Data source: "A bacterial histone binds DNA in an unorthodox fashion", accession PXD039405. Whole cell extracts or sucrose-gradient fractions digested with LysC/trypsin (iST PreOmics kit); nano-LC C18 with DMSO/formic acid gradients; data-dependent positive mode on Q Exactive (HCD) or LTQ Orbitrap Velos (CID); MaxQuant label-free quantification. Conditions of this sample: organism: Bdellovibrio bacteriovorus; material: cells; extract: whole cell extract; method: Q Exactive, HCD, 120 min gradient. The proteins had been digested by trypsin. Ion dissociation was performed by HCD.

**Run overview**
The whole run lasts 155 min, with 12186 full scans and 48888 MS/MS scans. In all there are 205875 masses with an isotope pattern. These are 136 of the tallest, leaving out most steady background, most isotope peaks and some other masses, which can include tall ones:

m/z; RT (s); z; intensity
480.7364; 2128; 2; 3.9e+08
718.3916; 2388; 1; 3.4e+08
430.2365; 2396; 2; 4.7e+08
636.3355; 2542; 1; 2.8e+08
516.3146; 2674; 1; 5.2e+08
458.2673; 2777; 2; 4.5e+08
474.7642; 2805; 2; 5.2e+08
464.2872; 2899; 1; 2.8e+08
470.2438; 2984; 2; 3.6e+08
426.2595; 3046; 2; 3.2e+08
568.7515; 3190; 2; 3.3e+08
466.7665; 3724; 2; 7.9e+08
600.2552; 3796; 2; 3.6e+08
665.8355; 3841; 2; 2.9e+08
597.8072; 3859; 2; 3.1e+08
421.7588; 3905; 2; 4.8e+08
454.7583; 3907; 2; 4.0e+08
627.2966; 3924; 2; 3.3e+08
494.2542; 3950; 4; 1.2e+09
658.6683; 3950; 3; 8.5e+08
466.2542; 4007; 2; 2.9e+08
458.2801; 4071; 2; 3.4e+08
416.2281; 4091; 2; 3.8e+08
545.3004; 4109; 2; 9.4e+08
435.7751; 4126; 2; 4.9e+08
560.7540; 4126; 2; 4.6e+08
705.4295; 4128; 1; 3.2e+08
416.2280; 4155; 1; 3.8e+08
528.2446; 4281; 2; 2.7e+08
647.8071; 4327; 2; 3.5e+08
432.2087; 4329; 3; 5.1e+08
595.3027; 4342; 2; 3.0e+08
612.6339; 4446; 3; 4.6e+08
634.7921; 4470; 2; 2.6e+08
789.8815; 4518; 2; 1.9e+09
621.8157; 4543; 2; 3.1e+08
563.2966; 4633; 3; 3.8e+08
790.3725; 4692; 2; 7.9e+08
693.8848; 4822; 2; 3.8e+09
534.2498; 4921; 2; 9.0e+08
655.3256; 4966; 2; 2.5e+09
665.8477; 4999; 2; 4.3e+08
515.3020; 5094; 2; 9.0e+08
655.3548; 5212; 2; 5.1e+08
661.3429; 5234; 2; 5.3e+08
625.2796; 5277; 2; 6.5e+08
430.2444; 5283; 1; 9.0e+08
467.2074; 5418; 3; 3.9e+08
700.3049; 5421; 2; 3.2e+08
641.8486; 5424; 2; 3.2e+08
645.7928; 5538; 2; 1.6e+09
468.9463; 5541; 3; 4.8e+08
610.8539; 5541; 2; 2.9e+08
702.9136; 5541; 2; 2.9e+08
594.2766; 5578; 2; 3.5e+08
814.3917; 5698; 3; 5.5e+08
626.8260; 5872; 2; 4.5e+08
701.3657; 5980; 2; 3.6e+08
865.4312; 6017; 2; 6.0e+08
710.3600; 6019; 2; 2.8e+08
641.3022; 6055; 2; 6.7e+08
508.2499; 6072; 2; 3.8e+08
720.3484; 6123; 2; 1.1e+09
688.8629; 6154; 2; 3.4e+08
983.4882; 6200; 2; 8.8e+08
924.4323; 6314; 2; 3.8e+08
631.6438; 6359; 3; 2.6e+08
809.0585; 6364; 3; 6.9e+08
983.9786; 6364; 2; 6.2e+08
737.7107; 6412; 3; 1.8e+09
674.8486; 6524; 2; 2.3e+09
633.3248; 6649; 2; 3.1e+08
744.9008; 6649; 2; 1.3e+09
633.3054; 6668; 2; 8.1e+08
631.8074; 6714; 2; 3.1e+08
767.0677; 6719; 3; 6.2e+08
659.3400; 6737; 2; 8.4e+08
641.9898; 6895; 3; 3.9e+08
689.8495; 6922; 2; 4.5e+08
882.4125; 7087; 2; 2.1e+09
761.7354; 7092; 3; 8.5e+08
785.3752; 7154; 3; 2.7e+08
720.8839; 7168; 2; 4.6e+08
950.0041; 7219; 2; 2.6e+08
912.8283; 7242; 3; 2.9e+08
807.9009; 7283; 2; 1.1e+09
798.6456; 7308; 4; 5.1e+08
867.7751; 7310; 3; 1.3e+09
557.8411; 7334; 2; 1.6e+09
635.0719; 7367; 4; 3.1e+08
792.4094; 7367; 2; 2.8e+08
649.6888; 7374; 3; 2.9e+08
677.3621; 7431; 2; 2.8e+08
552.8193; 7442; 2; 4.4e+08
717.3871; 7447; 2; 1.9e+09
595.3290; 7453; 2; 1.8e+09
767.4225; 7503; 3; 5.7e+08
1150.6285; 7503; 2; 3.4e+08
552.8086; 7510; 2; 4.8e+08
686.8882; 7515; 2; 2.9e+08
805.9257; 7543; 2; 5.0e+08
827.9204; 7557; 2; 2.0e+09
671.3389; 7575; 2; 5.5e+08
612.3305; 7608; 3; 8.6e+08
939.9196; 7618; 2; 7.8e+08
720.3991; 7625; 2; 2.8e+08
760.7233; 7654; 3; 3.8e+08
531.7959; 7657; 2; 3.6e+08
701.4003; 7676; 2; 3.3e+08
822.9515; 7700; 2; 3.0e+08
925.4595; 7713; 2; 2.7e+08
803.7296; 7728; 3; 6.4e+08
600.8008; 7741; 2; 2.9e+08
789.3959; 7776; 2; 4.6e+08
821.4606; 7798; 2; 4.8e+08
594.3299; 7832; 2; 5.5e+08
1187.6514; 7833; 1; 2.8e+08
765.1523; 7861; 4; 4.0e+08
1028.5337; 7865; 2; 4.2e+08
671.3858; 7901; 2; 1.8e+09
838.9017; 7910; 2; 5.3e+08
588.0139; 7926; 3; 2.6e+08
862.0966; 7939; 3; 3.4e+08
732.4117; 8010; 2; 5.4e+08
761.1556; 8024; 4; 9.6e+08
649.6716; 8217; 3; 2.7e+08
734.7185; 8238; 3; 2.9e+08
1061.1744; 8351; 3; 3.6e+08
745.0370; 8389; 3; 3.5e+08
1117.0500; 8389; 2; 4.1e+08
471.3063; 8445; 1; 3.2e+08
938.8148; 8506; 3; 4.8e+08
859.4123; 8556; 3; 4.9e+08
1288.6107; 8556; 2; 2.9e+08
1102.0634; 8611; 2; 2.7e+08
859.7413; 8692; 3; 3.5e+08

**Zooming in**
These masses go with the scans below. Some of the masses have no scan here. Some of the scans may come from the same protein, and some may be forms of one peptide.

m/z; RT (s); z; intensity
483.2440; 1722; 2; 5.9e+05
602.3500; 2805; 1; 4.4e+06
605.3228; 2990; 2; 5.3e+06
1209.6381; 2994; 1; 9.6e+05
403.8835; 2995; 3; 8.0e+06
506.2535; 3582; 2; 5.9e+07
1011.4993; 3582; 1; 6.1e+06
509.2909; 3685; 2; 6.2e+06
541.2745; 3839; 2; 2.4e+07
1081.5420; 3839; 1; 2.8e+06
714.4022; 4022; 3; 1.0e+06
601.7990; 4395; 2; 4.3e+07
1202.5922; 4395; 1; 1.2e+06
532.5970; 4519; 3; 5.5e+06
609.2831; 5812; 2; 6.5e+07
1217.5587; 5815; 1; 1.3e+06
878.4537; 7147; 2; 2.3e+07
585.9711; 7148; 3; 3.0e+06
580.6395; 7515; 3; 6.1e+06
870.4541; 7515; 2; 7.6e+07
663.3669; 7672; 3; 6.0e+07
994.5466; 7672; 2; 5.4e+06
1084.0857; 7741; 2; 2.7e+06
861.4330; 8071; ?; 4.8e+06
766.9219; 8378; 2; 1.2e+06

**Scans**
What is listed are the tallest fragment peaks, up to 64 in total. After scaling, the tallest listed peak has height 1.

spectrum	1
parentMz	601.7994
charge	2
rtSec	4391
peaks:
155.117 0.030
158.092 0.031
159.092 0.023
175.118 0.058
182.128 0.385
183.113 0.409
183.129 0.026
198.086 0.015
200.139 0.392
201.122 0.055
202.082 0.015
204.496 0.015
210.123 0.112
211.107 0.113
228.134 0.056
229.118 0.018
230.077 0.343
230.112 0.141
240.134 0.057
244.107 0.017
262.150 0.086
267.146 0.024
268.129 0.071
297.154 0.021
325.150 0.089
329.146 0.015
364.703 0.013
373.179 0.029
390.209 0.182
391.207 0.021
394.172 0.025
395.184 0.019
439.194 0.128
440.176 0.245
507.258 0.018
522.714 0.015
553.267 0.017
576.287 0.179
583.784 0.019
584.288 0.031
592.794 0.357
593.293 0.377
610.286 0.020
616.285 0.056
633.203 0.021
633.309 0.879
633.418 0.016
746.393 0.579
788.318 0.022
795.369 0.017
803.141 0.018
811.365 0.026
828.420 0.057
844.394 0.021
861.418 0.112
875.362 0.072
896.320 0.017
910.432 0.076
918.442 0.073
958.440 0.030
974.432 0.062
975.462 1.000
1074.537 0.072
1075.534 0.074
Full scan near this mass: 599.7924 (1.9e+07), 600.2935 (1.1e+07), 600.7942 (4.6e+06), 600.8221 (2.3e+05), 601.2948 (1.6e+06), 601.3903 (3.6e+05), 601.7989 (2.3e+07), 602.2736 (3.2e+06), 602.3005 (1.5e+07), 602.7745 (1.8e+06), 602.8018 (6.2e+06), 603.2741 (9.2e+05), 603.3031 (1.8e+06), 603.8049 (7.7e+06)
Best hit: QVGGDIGWQSR
Conf.: 99%
Also possible: -
Fragment annotation: y9 975.462; y5 633.309; y6 746.393; a2 200.139; precursor-H2O²⁺ iso1 593.293; precursor-H2O²⁺ 592.794; internal GGD 230.077; b5-NH3 440.176; y3 390.209; y4 576.287; b5-H2O 439.194; b2-NH3 211.107; y7 861.418; b2-H2O 210.123; b4-NH3 325.150; y2 262.150; y10 iso1 1075.534; y8 918.442; y10 1074.537; b3-NH3 268.129; y1 175.118; y5-NH3 616.285; b2 228.134; internal DI-CO 201.122; y1-NH3 158.092; y9-NH3 958.440; y3-NH3 373.179; b3-H2O 267.146; immonium W 159.092; y7-NH3 844.394; b7-NH3 610.286; internal DI 229.118; b8-H2O 795.369; internal GW 244.107; internal VGGD 329.146

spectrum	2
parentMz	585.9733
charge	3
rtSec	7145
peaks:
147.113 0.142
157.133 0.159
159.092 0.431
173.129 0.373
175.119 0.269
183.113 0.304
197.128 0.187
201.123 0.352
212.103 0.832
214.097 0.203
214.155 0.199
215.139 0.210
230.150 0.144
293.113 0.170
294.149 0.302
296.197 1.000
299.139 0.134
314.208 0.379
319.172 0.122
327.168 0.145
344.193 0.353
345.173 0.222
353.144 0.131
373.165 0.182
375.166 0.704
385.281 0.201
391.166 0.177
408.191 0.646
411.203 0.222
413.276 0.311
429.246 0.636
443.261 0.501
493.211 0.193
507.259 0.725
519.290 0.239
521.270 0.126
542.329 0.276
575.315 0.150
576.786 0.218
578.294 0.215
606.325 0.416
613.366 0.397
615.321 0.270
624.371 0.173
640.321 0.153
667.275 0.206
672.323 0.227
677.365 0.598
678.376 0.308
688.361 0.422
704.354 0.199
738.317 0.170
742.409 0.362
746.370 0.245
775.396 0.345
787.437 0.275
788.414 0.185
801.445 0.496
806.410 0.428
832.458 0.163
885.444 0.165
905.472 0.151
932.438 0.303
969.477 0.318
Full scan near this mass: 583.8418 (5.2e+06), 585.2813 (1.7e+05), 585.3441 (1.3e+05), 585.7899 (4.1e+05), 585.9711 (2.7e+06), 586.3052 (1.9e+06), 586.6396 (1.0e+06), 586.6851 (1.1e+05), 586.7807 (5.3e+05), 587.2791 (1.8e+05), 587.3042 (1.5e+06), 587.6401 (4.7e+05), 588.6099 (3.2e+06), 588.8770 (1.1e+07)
Best hit: VTLVPNYYEAVVNM(ox)K
Conf.: 99%
Also possible: -
Fragment annotation: b3-H2O 296.197; y4 507.259; internal PNY 375.166; y3 408.191; y6 677.365; y4-CH4SO 443.261; y7 806.410; y5 606.325; y6-CH4SO 613.366; b3 314.208; a2 173.129; y7-CH4SO 742.409; y3-CH4SO 344.193; b2 201.123; y8 969.477; b4 413.276; b2-H2O 183.113; y2 294.149; y5-CH4SO 542.329; b7 787.437; y11²⁺ 672.323; internal PNYYE 667.275; a4 385.281; y3-NH3 391.166; b6 624.371; y11-CH4SO²⁺ 640.321; y8-CH4SO 905.472; y2-CH4SO 230.150; y1 147.113

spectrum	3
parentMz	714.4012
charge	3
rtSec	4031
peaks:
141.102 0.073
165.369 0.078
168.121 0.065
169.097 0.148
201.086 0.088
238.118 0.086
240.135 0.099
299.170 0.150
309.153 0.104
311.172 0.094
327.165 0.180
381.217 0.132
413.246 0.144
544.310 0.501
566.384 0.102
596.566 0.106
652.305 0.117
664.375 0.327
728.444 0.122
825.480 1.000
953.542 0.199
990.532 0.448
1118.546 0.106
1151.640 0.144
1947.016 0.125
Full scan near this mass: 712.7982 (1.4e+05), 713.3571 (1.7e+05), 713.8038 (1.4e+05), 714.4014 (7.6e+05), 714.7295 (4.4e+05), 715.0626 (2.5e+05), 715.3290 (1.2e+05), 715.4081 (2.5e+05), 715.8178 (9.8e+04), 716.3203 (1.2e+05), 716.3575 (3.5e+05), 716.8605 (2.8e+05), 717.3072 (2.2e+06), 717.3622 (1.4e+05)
Best hit: none found

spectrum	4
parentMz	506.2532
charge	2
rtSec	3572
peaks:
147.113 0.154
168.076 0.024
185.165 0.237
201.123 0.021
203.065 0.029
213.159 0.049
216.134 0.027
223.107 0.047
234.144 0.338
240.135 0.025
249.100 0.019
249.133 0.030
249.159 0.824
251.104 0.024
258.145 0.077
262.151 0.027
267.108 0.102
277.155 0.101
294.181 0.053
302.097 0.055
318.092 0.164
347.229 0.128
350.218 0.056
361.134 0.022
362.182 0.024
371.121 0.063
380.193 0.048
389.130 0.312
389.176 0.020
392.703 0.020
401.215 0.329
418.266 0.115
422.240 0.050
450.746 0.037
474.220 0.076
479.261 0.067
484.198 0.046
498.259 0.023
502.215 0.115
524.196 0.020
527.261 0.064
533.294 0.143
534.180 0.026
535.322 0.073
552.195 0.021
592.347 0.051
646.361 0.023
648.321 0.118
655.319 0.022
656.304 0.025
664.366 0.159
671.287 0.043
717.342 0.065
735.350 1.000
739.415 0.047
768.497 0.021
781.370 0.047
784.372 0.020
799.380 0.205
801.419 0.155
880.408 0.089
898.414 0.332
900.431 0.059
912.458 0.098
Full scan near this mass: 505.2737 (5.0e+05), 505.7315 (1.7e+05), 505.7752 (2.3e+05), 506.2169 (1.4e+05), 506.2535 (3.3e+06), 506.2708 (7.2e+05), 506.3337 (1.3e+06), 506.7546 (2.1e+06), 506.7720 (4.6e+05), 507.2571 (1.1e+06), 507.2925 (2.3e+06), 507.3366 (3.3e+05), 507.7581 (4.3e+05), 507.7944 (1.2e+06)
Best hit: LYSDDALSK
Conf.: 99%
Also possible: -
Fragment annotation: y7 735.350; a2 249.159; y2 234.144; y8 898.414; internal SDDA 389.130; internal SDD 318.092; y1 147.113; y5 533.294; y3 347.229; y6 648.321; y4 418.266; b2 277.155; y8-H2O 880.408; y5-H2O²⁺ 258.145; y7-H2O 717.342; internal DDA 302.097; internal YS-CO 223.107; internal SD 203.065; y2-H2O 216.134; internal YS 251.104; y4-NH3²⁺ 201.123

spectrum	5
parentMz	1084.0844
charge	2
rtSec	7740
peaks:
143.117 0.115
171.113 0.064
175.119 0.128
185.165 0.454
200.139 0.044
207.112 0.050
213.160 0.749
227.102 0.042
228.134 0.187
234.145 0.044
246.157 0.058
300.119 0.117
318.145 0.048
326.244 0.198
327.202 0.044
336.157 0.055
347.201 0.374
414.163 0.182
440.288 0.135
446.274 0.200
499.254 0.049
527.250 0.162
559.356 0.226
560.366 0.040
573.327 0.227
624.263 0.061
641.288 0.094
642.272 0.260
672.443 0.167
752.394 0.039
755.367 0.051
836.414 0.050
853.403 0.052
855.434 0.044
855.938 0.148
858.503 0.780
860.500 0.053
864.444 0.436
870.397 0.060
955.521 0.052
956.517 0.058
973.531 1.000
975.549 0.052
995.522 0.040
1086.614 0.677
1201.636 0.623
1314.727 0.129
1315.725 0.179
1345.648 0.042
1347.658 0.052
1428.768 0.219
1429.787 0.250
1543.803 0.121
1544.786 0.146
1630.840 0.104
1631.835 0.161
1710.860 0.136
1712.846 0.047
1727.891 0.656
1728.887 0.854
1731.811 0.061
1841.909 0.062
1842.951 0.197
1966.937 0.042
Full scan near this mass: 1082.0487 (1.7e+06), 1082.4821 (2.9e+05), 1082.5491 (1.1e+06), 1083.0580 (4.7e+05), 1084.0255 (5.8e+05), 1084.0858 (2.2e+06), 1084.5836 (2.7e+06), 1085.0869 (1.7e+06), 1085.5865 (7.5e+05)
Best hit: no confident match

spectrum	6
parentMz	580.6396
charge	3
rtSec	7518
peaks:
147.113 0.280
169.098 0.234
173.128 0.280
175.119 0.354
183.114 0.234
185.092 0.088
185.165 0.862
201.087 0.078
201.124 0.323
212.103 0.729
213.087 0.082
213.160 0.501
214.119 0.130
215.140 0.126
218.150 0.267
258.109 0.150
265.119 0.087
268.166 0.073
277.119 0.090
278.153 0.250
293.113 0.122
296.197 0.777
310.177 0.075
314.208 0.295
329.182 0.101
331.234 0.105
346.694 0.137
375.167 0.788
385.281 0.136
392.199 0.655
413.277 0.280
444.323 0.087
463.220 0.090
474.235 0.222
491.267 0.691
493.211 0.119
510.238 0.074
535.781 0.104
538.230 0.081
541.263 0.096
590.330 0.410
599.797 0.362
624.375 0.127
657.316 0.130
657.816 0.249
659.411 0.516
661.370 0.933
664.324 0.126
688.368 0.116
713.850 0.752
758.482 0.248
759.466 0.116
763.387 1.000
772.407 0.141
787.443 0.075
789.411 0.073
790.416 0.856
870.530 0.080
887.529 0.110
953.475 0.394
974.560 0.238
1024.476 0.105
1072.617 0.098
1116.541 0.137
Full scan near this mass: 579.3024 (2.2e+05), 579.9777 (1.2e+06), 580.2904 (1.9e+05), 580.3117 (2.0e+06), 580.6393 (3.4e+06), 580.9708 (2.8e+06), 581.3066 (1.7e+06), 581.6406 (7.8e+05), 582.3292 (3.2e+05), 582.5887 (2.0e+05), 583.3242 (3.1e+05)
Compared with scan 2, this peptide measures about 16.00 Da lighter. Recurring here: that scan's b2, b3, b4, b6, b7 and y1. Moved by the same mass: scan 2's y2 to 278.153, y3 to 392.199, y4 to 491.267, y5 to 590.330, y6 to 661.370.
Best hit: VTLVPNYYEAVVNMK
Conf.: 99%
Also possible: -
Fragment annotation: y6 661.370; internal LV-CO 185.165; y7 790.416; y3-NH3 375.167; b3-H2O 296.197; y12²⁺ 713.850; internal PN 212.103; y4 491.267; y3 392.199; internal LV 213.160; y5 590.330; y8 953.475; b2 201.124; b3 314.208; y1 147.113; b4 413.277; a2 173.128; y2 278.153; b2-H2O 183.114; y4-NH3 474.235; y7-H2O 772.407; y9 1116.541; a4 385.281; internal VN 214.119; b6 624.375; y11²⁺ 664.324; internal TL 215.140; internal YE 293.113; internal YEAV 463.220; internal YE-CO 265.119; internal PNYY 538.230; internal EA 201.087; b7 787.443

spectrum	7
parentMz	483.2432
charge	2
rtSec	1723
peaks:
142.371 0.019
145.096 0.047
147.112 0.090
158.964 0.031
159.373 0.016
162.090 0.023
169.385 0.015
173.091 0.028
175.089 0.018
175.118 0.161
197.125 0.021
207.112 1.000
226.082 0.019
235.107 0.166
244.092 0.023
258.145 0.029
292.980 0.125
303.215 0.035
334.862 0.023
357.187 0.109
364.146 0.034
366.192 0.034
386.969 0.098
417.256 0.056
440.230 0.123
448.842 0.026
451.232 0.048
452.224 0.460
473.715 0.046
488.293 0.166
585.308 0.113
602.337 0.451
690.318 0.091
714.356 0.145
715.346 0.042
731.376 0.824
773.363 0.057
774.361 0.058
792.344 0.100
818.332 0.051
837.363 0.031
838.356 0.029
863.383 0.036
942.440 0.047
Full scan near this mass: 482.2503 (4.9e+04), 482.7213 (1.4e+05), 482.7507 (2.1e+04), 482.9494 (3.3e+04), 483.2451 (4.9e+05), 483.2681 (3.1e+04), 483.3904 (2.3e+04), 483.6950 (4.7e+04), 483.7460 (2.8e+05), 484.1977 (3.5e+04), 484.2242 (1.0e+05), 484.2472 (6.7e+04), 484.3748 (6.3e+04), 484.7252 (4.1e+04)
Best hit: SFENANKR
Conf.: 99%
Also possible: -
Fragment annotation: a2 207.112; y6 731.376; y5 602.337; b2 235.107; y4 488.293; y1 175.118; y6-NH3 714.356; y5-NH3 585.308; y6-H2O²⁺ 357.187; b7-H2O 773.363; y3 417.256; y2 303.215; b3 364.146; y6²⁺ 366.192; internal EN 244.092; internal EN-H2O 226.082

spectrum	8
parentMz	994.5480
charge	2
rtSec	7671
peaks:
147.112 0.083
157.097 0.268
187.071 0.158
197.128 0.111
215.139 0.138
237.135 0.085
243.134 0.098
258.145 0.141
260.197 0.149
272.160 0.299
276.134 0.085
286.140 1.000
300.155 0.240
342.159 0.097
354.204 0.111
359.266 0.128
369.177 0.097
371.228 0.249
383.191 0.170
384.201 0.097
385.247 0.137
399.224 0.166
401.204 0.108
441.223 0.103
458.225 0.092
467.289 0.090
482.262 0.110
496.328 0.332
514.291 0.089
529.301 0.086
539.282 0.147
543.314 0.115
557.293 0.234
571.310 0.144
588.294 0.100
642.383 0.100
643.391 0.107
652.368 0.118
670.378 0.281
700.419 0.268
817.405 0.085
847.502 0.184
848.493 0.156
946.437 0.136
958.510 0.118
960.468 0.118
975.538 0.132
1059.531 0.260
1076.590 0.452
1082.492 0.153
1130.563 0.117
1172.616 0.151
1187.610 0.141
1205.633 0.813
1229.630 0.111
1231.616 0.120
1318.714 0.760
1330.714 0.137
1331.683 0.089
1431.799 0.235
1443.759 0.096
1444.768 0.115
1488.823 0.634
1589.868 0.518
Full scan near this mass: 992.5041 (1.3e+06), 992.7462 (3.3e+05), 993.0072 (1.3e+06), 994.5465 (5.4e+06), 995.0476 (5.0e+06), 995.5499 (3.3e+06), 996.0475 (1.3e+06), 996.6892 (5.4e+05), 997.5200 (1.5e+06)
Best hit: VGEITGLIETQFGFHVIK
Conf.: 99%
Also possible: -
Fragment annotation: b3 286.140; y10 1205.633; y11 1318.714; y13 1488.823; y14 1589.868; y9 1076.590; y4 496.328; internal ITG 272.160; b7 670.378; y6 700.419; b2 157.097; a4 371.228; internal GEI 300.155; y12 1431.799; b6 557.293; b4 399.224; internal GE 187.071; y2 260.197; b6-H2O 539.282; a3 258.145; internal IT 215.139; internal ITGL 385.247; y8 975.538; y3 359.266; y8-NH3 958.510; b7-H2O 652.368; internal IT-H2O 197.128; b5-H2O 482.262; internal GEIT 401.204; y5 643.391; internal GFHV 441.223; a7 642.383; internal EI 243.134; internal FHV 384.201; internal GFH 342.159; a6 529.301; internal QF 276.134; internal HV 237.135; y1 147.112

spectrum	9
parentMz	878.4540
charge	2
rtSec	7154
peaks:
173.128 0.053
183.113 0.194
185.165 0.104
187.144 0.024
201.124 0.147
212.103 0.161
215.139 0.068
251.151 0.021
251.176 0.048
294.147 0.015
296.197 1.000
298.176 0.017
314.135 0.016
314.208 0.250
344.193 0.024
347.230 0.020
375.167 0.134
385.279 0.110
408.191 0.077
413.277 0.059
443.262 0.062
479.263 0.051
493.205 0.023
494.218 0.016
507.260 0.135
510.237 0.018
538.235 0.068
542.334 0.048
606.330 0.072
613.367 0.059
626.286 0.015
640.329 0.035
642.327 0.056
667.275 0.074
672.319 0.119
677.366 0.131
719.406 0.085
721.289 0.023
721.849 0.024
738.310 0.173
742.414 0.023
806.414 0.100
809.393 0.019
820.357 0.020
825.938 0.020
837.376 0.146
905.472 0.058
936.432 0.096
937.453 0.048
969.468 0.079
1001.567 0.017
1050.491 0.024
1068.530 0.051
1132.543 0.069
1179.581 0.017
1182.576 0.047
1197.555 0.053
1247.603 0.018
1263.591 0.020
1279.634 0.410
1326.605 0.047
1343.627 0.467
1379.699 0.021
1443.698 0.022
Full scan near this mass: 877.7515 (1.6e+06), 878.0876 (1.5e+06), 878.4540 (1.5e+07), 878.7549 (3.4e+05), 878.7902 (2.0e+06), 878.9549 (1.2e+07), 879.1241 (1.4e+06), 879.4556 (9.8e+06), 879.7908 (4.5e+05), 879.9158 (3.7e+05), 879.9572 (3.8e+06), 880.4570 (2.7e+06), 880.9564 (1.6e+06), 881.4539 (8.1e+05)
Same neutral mass as scan 2, at another charge and at about the same time. The peaks in common include scan 2's y2, y3, y4, y5, y6, y7, y8 and y11²⁺.
Best hit: VTLVPNYYEAVVNM(ox)K
Conf.: 99%
Also possible: -
Fragment annotation: b3-H2O 296.197; y11 1343.627; y11-CH4SO 1279.634; b3 314.208; b2-H2O 183.113; internal PNYYEA 738.310; internal PN 212.103; b2 201.124; y4 507.260; internal PNY 375.167; y6 677.366; y11²⁺ 672.319; a4 385.279; y7 806.414; y8 969.468; y3 408.191; internal PNYYE 667.275; y5 606.330; y9 1132.543; internal TL 215.139; y4-CH4SO 443.262; y6-CH4SO 613.367; b4 413.277; y8-CH4SO 905.472; a2 173.128; y9-CH4SO 1068.530; y5-CH4SO 542.334; y10-CH4SO 1182.576; y11-NH3 1326.605; y3-CH4SO 344.193; y12²⁺ 721.849; internal TL-CO 187.144; y7-CH4SO 742.414; y2 294.147

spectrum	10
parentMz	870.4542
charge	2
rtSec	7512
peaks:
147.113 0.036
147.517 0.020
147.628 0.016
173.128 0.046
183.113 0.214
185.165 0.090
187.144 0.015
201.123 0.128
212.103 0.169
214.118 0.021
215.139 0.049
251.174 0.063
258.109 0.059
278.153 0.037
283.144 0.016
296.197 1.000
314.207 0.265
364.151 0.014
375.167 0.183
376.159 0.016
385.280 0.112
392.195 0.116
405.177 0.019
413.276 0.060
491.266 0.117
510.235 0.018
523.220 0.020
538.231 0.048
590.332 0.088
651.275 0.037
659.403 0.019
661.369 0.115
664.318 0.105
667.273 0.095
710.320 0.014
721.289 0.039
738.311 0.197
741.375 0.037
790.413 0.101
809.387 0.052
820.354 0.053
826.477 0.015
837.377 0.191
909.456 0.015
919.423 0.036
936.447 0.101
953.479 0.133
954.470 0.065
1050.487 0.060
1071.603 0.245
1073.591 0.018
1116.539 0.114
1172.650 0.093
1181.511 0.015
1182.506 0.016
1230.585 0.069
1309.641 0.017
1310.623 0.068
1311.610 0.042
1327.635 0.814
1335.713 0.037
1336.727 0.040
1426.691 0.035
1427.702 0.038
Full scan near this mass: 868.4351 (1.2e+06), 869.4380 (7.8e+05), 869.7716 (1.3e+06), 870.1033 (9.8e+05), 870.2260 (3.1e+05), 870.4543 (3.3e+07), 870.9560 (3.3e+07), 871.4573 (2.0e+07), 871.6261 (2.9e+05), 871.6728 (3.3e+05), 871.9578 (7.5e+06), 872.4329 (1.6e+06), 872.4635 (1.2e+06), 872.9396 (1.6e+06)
Same neutral mass as scan 6, in a different charge state and at about the same time. Shared peaks include scan 6's y3, y4, y5, y6, y7, y8, y9 and y11²⁺.
Best hit: VTLVPNYYEAVVNMK
Conf.: 99%
Also possible: -
Fragment annotation: b3-H2O 296.197; y11 1327.635; b3 314.207; b2-H2O 183.113; internal PNYYEA 738.311; y3-NH3 375.167; internal PN 212.103; y8 953.479; b2 201.123; y4 491.266; y3 392.195; y6 661.369; y9 1116.539; a4 385.280; y11²⁺ 664.318; y8-NH3 936.447; y7 790.413; internal PNYYE 667.273; y5 590.332; y10 1230.585; b4 413.276; internal TL 215.139; internal PNYY 538.231; a2 173.128; y12 iso1 1427.702; y2 278.153; y1 147.113; y12 1426.691; internal VN 214.118; internal TL-CO 187.144; internal YEA 364.151

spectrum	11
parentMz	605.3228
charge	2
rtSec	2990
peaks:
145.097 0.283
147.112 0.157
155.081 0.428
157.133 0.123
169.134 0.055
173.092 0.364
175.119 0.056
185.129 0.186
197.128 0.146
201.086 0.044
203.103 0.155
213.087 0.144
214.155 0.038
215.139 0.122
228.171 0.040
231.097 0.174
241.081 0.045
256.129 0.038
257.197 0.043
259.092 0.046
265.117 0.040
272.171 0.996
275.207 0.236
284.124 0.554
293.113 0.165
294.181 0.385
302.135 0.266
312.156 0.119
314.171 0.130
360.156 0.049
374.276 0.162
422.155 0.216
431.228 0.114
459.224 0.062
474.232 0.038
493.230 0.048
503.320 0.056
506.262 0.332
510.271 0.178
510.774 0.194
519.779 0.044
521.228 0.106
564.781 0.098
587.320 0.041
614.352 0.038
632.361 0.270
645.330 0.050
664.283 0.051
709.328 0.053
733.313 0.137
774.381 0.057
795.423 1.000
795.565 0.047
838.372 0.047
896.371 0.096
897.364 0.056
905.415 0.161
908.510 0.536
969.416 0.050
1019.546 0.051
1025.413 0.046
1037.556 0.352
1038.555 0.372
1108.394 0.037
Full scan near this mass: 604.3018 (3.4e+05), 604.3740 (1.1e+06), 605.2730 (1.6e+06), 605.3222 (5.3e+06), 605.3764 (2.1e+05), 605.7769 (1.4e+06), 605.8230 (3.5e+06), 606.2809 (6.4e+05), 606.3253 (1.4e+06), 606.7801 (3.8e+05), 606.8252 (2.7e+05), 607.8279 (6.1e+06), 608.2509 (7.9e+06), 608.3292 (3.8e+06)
Best hit: ATEIYEEVKK
Conf.: 99%
Also possible: -
Fragment annotation: y6 795.423; b3-H2O 284.124; y7 908.510; b2-H2O 155.081; y8 iso1 1038.555; b2 173.092; y8 1037.556; a2 145.097; y5 632.361; b3 302.135; y2 275.207; internal YEE 422.155; y8-H2O²⁺ iso1 510.774; y8-H2O²⁺ 510.271; internal TE 231.097; internal YE 293.113; y3 374.276; y1 147.112; internal TE-CO 203.103; internal TE-H2O 213.087; internal YEEV 521.228; y4 503.320; y8-H2O 1019.546; internal EE 259.092; internal EE-H2O 241.081; y2-H2O 257.197; internal YE-CO 265.117; internal VK 228.171; y5-H2O 614.352

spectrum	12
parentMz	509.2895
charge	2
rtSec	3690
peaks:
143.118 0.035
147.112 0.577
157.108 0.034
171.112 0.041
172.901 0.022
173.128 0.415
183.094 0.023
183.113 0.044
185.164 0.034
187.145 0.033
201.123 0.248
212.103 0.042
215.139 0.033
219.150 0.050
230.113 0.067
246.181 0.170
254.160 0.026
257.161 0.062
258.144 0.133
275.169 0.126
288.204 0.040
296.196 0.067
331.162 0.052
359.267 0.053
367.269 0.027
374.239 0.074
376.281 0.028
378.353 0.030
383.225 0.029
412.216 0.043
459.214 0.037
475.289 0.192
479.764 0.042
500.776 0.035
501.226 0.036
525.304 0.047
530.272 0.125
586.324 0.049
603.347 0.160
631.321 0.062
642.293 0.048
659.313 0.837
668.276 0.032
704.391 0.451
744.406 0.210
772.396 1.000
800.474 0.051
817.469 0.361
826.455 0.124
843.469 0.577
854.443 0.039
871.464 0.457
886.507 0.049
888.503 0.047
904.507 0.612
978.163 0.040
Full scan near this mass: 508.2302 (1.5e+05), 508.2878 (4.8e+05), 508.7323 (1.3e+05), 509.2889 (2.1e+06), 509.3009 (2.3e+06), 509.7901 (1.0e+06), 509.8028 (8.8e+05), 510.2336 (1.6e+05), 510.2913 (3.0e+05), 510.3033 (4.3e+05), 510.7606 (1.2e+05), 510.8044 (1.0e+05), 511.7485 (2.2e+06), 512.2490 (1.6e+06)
Best hit: RPFEELVK
Conf.: 99%
Also possible: -
Fragment annotation: b6 772.396; b5 659.313; y1 147.112; y7-H2O 843.469; b7 871.464; a6 744.406; y2 246.181; b4 530.272; a5 631.321; y3 359.267; b5-NH3 642.293; b7-NH3 854.443; precursor-NH3²⁺ 500.776; b2 254.160
Probable second peptide in the scan: ISLTQTVQK (2+), giving b2 201.123; y2 275.169; y3 374.239; y4 475.289; y5 603.347; y6 704.391; y7 817.469; y8 904.507

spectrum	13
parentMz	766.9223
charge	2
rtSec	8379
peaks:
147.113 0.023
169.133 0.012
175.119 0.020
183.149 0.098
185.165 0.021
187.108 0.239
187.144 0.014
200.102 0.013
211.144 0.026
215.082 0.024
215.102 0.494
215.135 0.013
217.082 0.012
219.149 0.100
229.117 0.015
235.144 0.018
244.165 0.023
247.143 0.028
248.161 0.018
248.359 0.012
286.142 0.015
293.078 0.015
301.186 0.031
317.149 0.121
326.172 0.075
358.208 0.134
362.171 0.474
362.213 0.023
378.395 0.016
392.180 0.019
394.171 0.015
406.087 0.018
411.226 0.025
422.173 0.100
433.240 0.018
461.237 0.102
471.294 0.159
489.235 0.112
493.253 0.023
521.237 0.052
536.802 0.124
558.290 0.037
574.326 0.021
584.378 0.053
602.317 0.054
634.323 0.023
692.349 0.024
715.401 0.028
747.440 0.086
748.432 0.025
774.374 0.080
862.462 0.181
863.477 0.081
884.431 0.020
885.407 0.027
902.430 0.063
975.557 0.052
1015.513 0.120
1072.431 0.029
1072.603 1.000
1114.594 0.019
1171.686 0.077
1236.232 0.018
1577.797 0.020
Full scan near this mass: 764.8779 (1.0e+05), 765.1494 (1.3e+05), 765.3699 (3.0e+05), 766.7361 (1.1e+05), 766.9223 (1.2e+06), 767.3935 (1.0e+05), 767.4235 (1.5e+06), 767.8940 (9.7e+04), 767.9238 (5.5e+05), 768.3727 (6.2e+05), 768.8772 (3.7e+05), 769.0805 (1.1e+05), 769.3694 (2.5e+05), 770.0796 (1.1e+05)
Best hit: DVFVPIDYIIGGPK
Conf.: 99%
Also possible: -
Fragment annotation: y10 1072.603; b2 215.102; b3 362.171; a2 187.108; y8 862.462; y5 471.294; y4 358.208; y10²⁺ 536.802; internal PIDY 489.235; b4 461.237; internal VF-CO 219.149; internal PI-CO 183.149; y7 747.440; y11 1171.686; internal PID 326.172; internal PIDYI 602.317; y6 584.378; y9 975.557; b5 558.290; y3 301.186; internal VF 247.143; internal PIDYII 715.401; internal PI 211.144; y2 244.165; y1 147.113; internal IDY 392.180; internal ID 229.117

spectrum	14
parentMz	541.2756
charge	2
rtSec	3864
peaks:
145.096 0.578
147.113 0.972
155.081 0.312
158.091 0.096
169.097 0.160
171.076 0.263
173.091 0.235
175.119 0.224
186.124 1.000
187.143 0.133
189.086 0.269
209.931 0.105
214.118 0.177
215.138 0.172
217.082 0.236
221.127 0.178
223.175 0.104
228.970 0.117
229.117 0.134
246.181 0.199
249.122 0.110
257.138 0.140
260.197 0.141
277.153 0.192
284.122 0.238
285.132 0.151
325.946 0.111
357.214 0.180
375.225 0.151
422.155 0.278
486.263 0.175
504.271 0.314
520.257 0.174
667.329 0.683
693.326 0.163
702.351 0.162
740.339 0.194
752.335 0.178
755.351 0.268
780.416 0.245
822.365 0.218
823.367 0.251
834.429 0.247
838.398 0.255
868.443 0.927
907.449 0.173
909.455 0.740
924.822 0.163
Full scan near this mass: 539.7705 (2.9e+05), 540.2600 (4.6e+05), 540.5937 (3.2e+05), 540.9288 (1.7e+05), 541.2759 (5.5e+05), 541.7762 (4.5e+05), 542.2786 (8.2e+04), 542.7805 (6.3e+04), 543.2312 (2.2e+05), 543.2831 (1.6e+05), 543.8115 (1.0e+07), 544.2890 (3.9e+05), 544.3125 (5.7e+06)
Relative to scan 11, the neutral mass is about 128.09 Da lighter. Shared peaks include scan 11's b2 and y1. Moved by the same mass: that scan's y3 to 246.181 (y2 here), y4 to 375.225 (y3 here), y5 to 504.271 (y4 here), y6 to 667.329 (y5 here), y7 to 780.416 (y6 here).
Best hit: ATEIYEEVK
Conf.: 99%
Also possible: -
Fragment annotation: y1 147.113; y7 909.455; y5 667.329; a2 145.096; y4 504.271; b2-H2O 155.081; internal YEE 422.155; y6 780.416; b3-H2O 284.122; b2 173.091; y2 246.181; y3-H2O 357.214; y4-H2O 486.263; y3 375.225

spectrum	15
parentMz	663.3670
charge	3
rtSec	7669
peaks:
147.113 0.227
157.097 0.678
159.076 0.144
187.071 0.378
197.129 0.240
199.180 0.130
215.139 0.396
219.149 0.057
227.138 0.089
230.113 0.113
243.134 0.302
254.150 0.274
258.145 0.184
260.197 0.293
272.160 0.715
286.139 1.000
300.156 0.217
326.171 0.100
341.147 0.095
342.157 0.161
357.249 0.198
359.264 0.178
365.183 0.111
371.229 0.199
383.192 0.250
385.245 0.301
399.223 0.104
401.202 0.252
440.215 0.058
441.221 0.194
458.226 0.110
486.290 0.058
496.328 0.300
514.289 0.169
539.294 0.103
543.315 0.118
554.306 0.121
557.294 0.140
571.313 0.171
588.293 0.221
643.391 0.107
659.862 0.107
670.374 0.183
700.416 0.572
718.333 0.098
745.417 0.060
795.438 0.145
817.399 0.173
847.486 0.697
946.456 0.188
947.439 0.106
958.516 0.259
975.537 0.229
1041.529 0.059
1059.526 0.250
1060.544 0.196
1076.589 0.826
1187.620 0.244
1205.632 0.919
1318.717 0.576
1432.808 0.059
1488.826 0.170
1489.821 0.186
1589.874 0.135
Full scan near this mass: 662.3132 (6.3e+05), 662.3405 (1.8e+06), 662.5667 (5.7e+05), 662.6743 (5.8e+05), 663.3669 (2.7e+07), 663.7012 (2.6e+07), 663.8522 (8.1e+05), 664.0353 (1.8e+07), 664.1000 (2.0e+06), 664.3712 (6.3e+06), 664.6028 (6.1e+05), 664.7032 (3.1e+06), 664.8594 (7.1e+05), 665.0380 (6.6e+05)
Same neutral mass as scan 8, at another charge and at about the same time. Recurring here: that scan's y5, y6, y8, y9, y10, y11, y13 and y14.
Best hit: VGEITGLIETQFGFHVIK
Conf.: 99%
Also possible: -
Fragment annotation: b3 286.139; y10 1205.632; y9 1076.589; internal ITG 272.160; y7 847.486; b2 157.097; y11 1318.717; y6 700.416; internal IT 215.139; internal GE 187.071; internal EI 243.134; internal ITGL 385.245; y4 496.328; y2 260.197; internal ITG-H2O 254.150; y8-NH3 958.516; internal GEIT 401.202; y10-H2O 1187.620; internal IT-H2O 197.129; y8 975.537; y1 147.113; internal GEI 300.156; a4 371.229; y13 iso1 1489.821; a3 258.145; b7 670.374; y3 359.264; y13 1488.826; internal GFH 342.157; y14²⁺ 795.438; internal TG 159.076; b6 557.294; y14 1589.874; internal TQ 230.113; y5 643.391; y11²⁺ 659.862; b4 399.223

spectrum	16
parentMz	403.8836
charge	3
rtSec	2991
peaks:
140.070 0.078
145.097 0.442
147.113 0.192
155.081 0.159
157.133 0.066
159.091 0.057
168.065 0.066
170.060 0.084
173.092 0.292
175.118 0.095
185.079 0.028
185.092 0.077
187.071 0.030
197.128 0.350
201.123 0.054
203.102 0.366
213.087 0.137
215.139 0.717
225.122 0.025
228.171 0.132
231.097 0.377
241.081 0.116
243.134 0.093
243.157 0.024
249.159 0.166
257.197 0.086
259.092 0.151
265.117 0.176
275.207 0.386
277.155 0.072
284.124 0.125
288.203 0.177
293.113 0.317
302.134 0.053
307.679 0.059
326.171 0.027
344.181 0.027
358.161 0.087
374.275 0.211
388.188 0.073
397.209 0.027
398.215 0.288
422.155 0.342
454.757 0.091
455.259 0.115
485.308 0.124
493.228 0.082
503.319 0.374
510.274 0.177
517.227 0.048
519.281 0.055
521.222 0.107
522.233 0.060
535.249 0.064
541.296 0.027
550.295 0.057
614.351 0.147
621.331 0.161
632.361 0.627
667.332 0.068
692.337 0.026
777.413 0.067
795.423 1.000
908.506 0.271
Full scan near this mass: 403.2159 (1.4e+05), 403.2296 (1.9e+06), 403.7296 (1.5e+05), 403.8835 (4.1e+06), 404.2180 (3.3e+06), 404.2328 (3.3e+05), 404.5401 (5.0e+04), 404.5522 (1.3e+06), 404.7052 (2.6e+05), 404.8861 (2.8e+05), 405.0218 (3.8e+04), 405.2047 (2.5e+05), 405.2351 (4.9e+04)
The same neutral mass as scan 11, in a different charge state and at about the same time. Recurring here: that scan's b3, y1, y2, y3, y4, y5, y6 and y7.
Best hit: ATEIYEEVKK
Conf.: 99%
Also possible: -
Fragment annotation: y6 795.423; internal EI-CO 215.139; y5 632.361; a2 145.097; y2 275.207; internal TE 231.097; y4 503.319; internal TE-CO 203.102; internal YEE 422.155; internal YE 293.113; b2 173.092; y6²⁺ 398.215; y7 908.506; y3 374.275; y1 147.113; y8-H2O²⁺ 510.274; internal YE-CO 265.117; internal IY-CO 249.159; b2-H2O 155.081; internal EE 259.092; y5-H2O 614.351; internal TE-H2O 213.087; internal VK 228.171; b3-H2O 284.124; y4-H2O 485.308; internal EE-H2O 241.081; internal YEEV 521.222; internal EI 243.134; y7²⁺ 454.757; internal EEV 358.161; y2-H2O 257.197; internal IY 277.155; y6-H2O 777.413; y5-H2O²⁺ 307.679; y8²⁺ 519.281; b3 302.134; internal TEI 344.181; b4-H2O 397.209; internal TEI-H2O 326.171; internal EI-H2O 225.122; y4-H2O²⁺ 243.157

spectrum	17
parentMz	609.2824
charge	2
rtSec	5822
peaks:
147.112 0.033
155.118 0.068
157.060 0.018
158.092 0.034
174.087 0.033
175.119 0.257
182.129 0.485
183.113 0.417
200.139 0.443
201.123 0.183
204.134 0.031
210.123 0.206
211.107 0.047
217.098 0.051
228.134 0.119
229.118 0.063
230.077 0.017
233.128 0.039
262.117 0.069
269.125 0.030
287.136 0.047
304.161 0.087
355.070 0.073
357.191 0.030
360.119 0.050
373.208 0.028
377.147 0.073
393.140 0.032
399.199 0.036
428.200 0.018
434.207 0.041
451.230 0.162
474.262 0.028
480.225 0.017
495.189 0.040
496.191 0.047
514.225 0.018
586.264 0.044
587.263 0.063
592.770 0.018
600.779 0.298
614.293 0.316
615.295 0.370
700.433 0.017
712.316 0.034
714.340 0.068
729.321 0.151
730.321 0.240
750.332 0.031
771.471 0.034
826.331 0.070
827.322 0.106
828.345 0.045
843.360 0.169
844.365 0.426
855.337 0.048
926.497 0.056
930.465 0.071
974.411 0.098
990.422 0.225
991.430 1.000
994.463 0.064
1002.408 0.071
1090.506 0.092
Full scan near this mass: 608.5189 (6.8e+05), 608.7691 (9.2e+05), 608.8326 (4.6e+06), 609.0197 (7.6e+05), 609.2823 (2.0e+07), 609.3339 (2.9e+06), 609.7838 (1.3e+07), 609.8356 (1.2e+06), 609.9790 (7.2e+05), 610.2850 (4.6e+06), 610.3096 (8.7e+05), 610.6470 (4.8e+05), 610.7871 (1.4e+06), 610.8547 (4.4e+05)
Best hit: QVFNDYFER
Conf.: 99%
Also possible: -
Fragment annotation: a2 200.139; y4 614.293; y1 175.119; y7 990.422; b2-H2O 210.123; y6 843.360; y3 451.230; y5 729.321; b2 228.134; y2 304.161; internal FND 377.147; y6-NH3 826.331; b2-NH3 211.107; y2-NH3 287.136; b5-H2O 586.264; y3-NH3 434.207; y1-NH3 158.092; internal NDY 393.140; b3-H2O 357.191

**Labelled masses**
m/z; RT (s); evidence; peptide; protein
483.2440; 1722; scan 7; SFENANKR; ppiD
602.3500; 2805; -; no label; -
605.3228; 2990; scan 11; ATEIYEEVKK; ppiD
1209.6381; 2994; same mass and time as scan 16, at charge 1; ATEIYEEVKK; ppiD
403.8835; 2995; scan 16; ATEIYEEVKK; ppiD
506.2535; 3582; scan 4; LYSDDALSK; ppiD
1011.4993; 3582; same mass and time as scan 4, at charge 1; LYSDDALSK; ppiD
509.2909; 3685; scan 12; RPFEELVK; ppiD
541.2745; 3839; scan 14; ATEIYEEVK; ppiD
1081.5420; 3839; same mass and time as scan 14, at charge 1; ATEIYEEVK; ppiD
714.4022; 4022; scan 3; no label; -
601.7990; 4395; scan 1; QVGGDIGWQSR; ppiD
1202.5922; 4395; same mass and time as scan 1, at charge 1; QVGGDIGWQSR; ppiD
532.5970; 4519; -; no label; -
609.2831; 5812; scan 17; QVFNDYFER; ppiD
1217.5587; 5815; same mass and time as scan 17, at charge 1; QVFNDYFER; ppiD
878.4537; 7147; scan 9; VTLVPNYYEAVVNM(ox)K; ppiD
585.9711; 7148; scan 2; VTLVPNYYEAVVNM(ox)K; ppiD
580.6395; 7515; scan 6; VTLVPNYYEAVVNMK; ppiD
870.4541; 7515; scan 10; VTLVPNYYEAVVNMK; ppiD
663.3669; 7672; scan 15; VGEITGLIETQFGFHVIK; ppiD
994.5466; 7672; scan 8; VGEITGLIETQFGFHVIK; ppiD
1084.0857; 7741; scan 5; no label; -
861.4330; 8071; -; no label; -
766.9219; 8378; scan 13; DVFVPIDYIIGGPK; fadE

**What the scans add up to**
- Scans 1, 2, 4, 6, 7, 8, 9, 10, 11, 12, 14, 15, 16 and 17: 9 peptides of peptidylprolyl isomerase (ppiD, Q6MRQ5). These scans cover residues 148-157, 160-220, 226-233 and 246-254 of its 269 residues.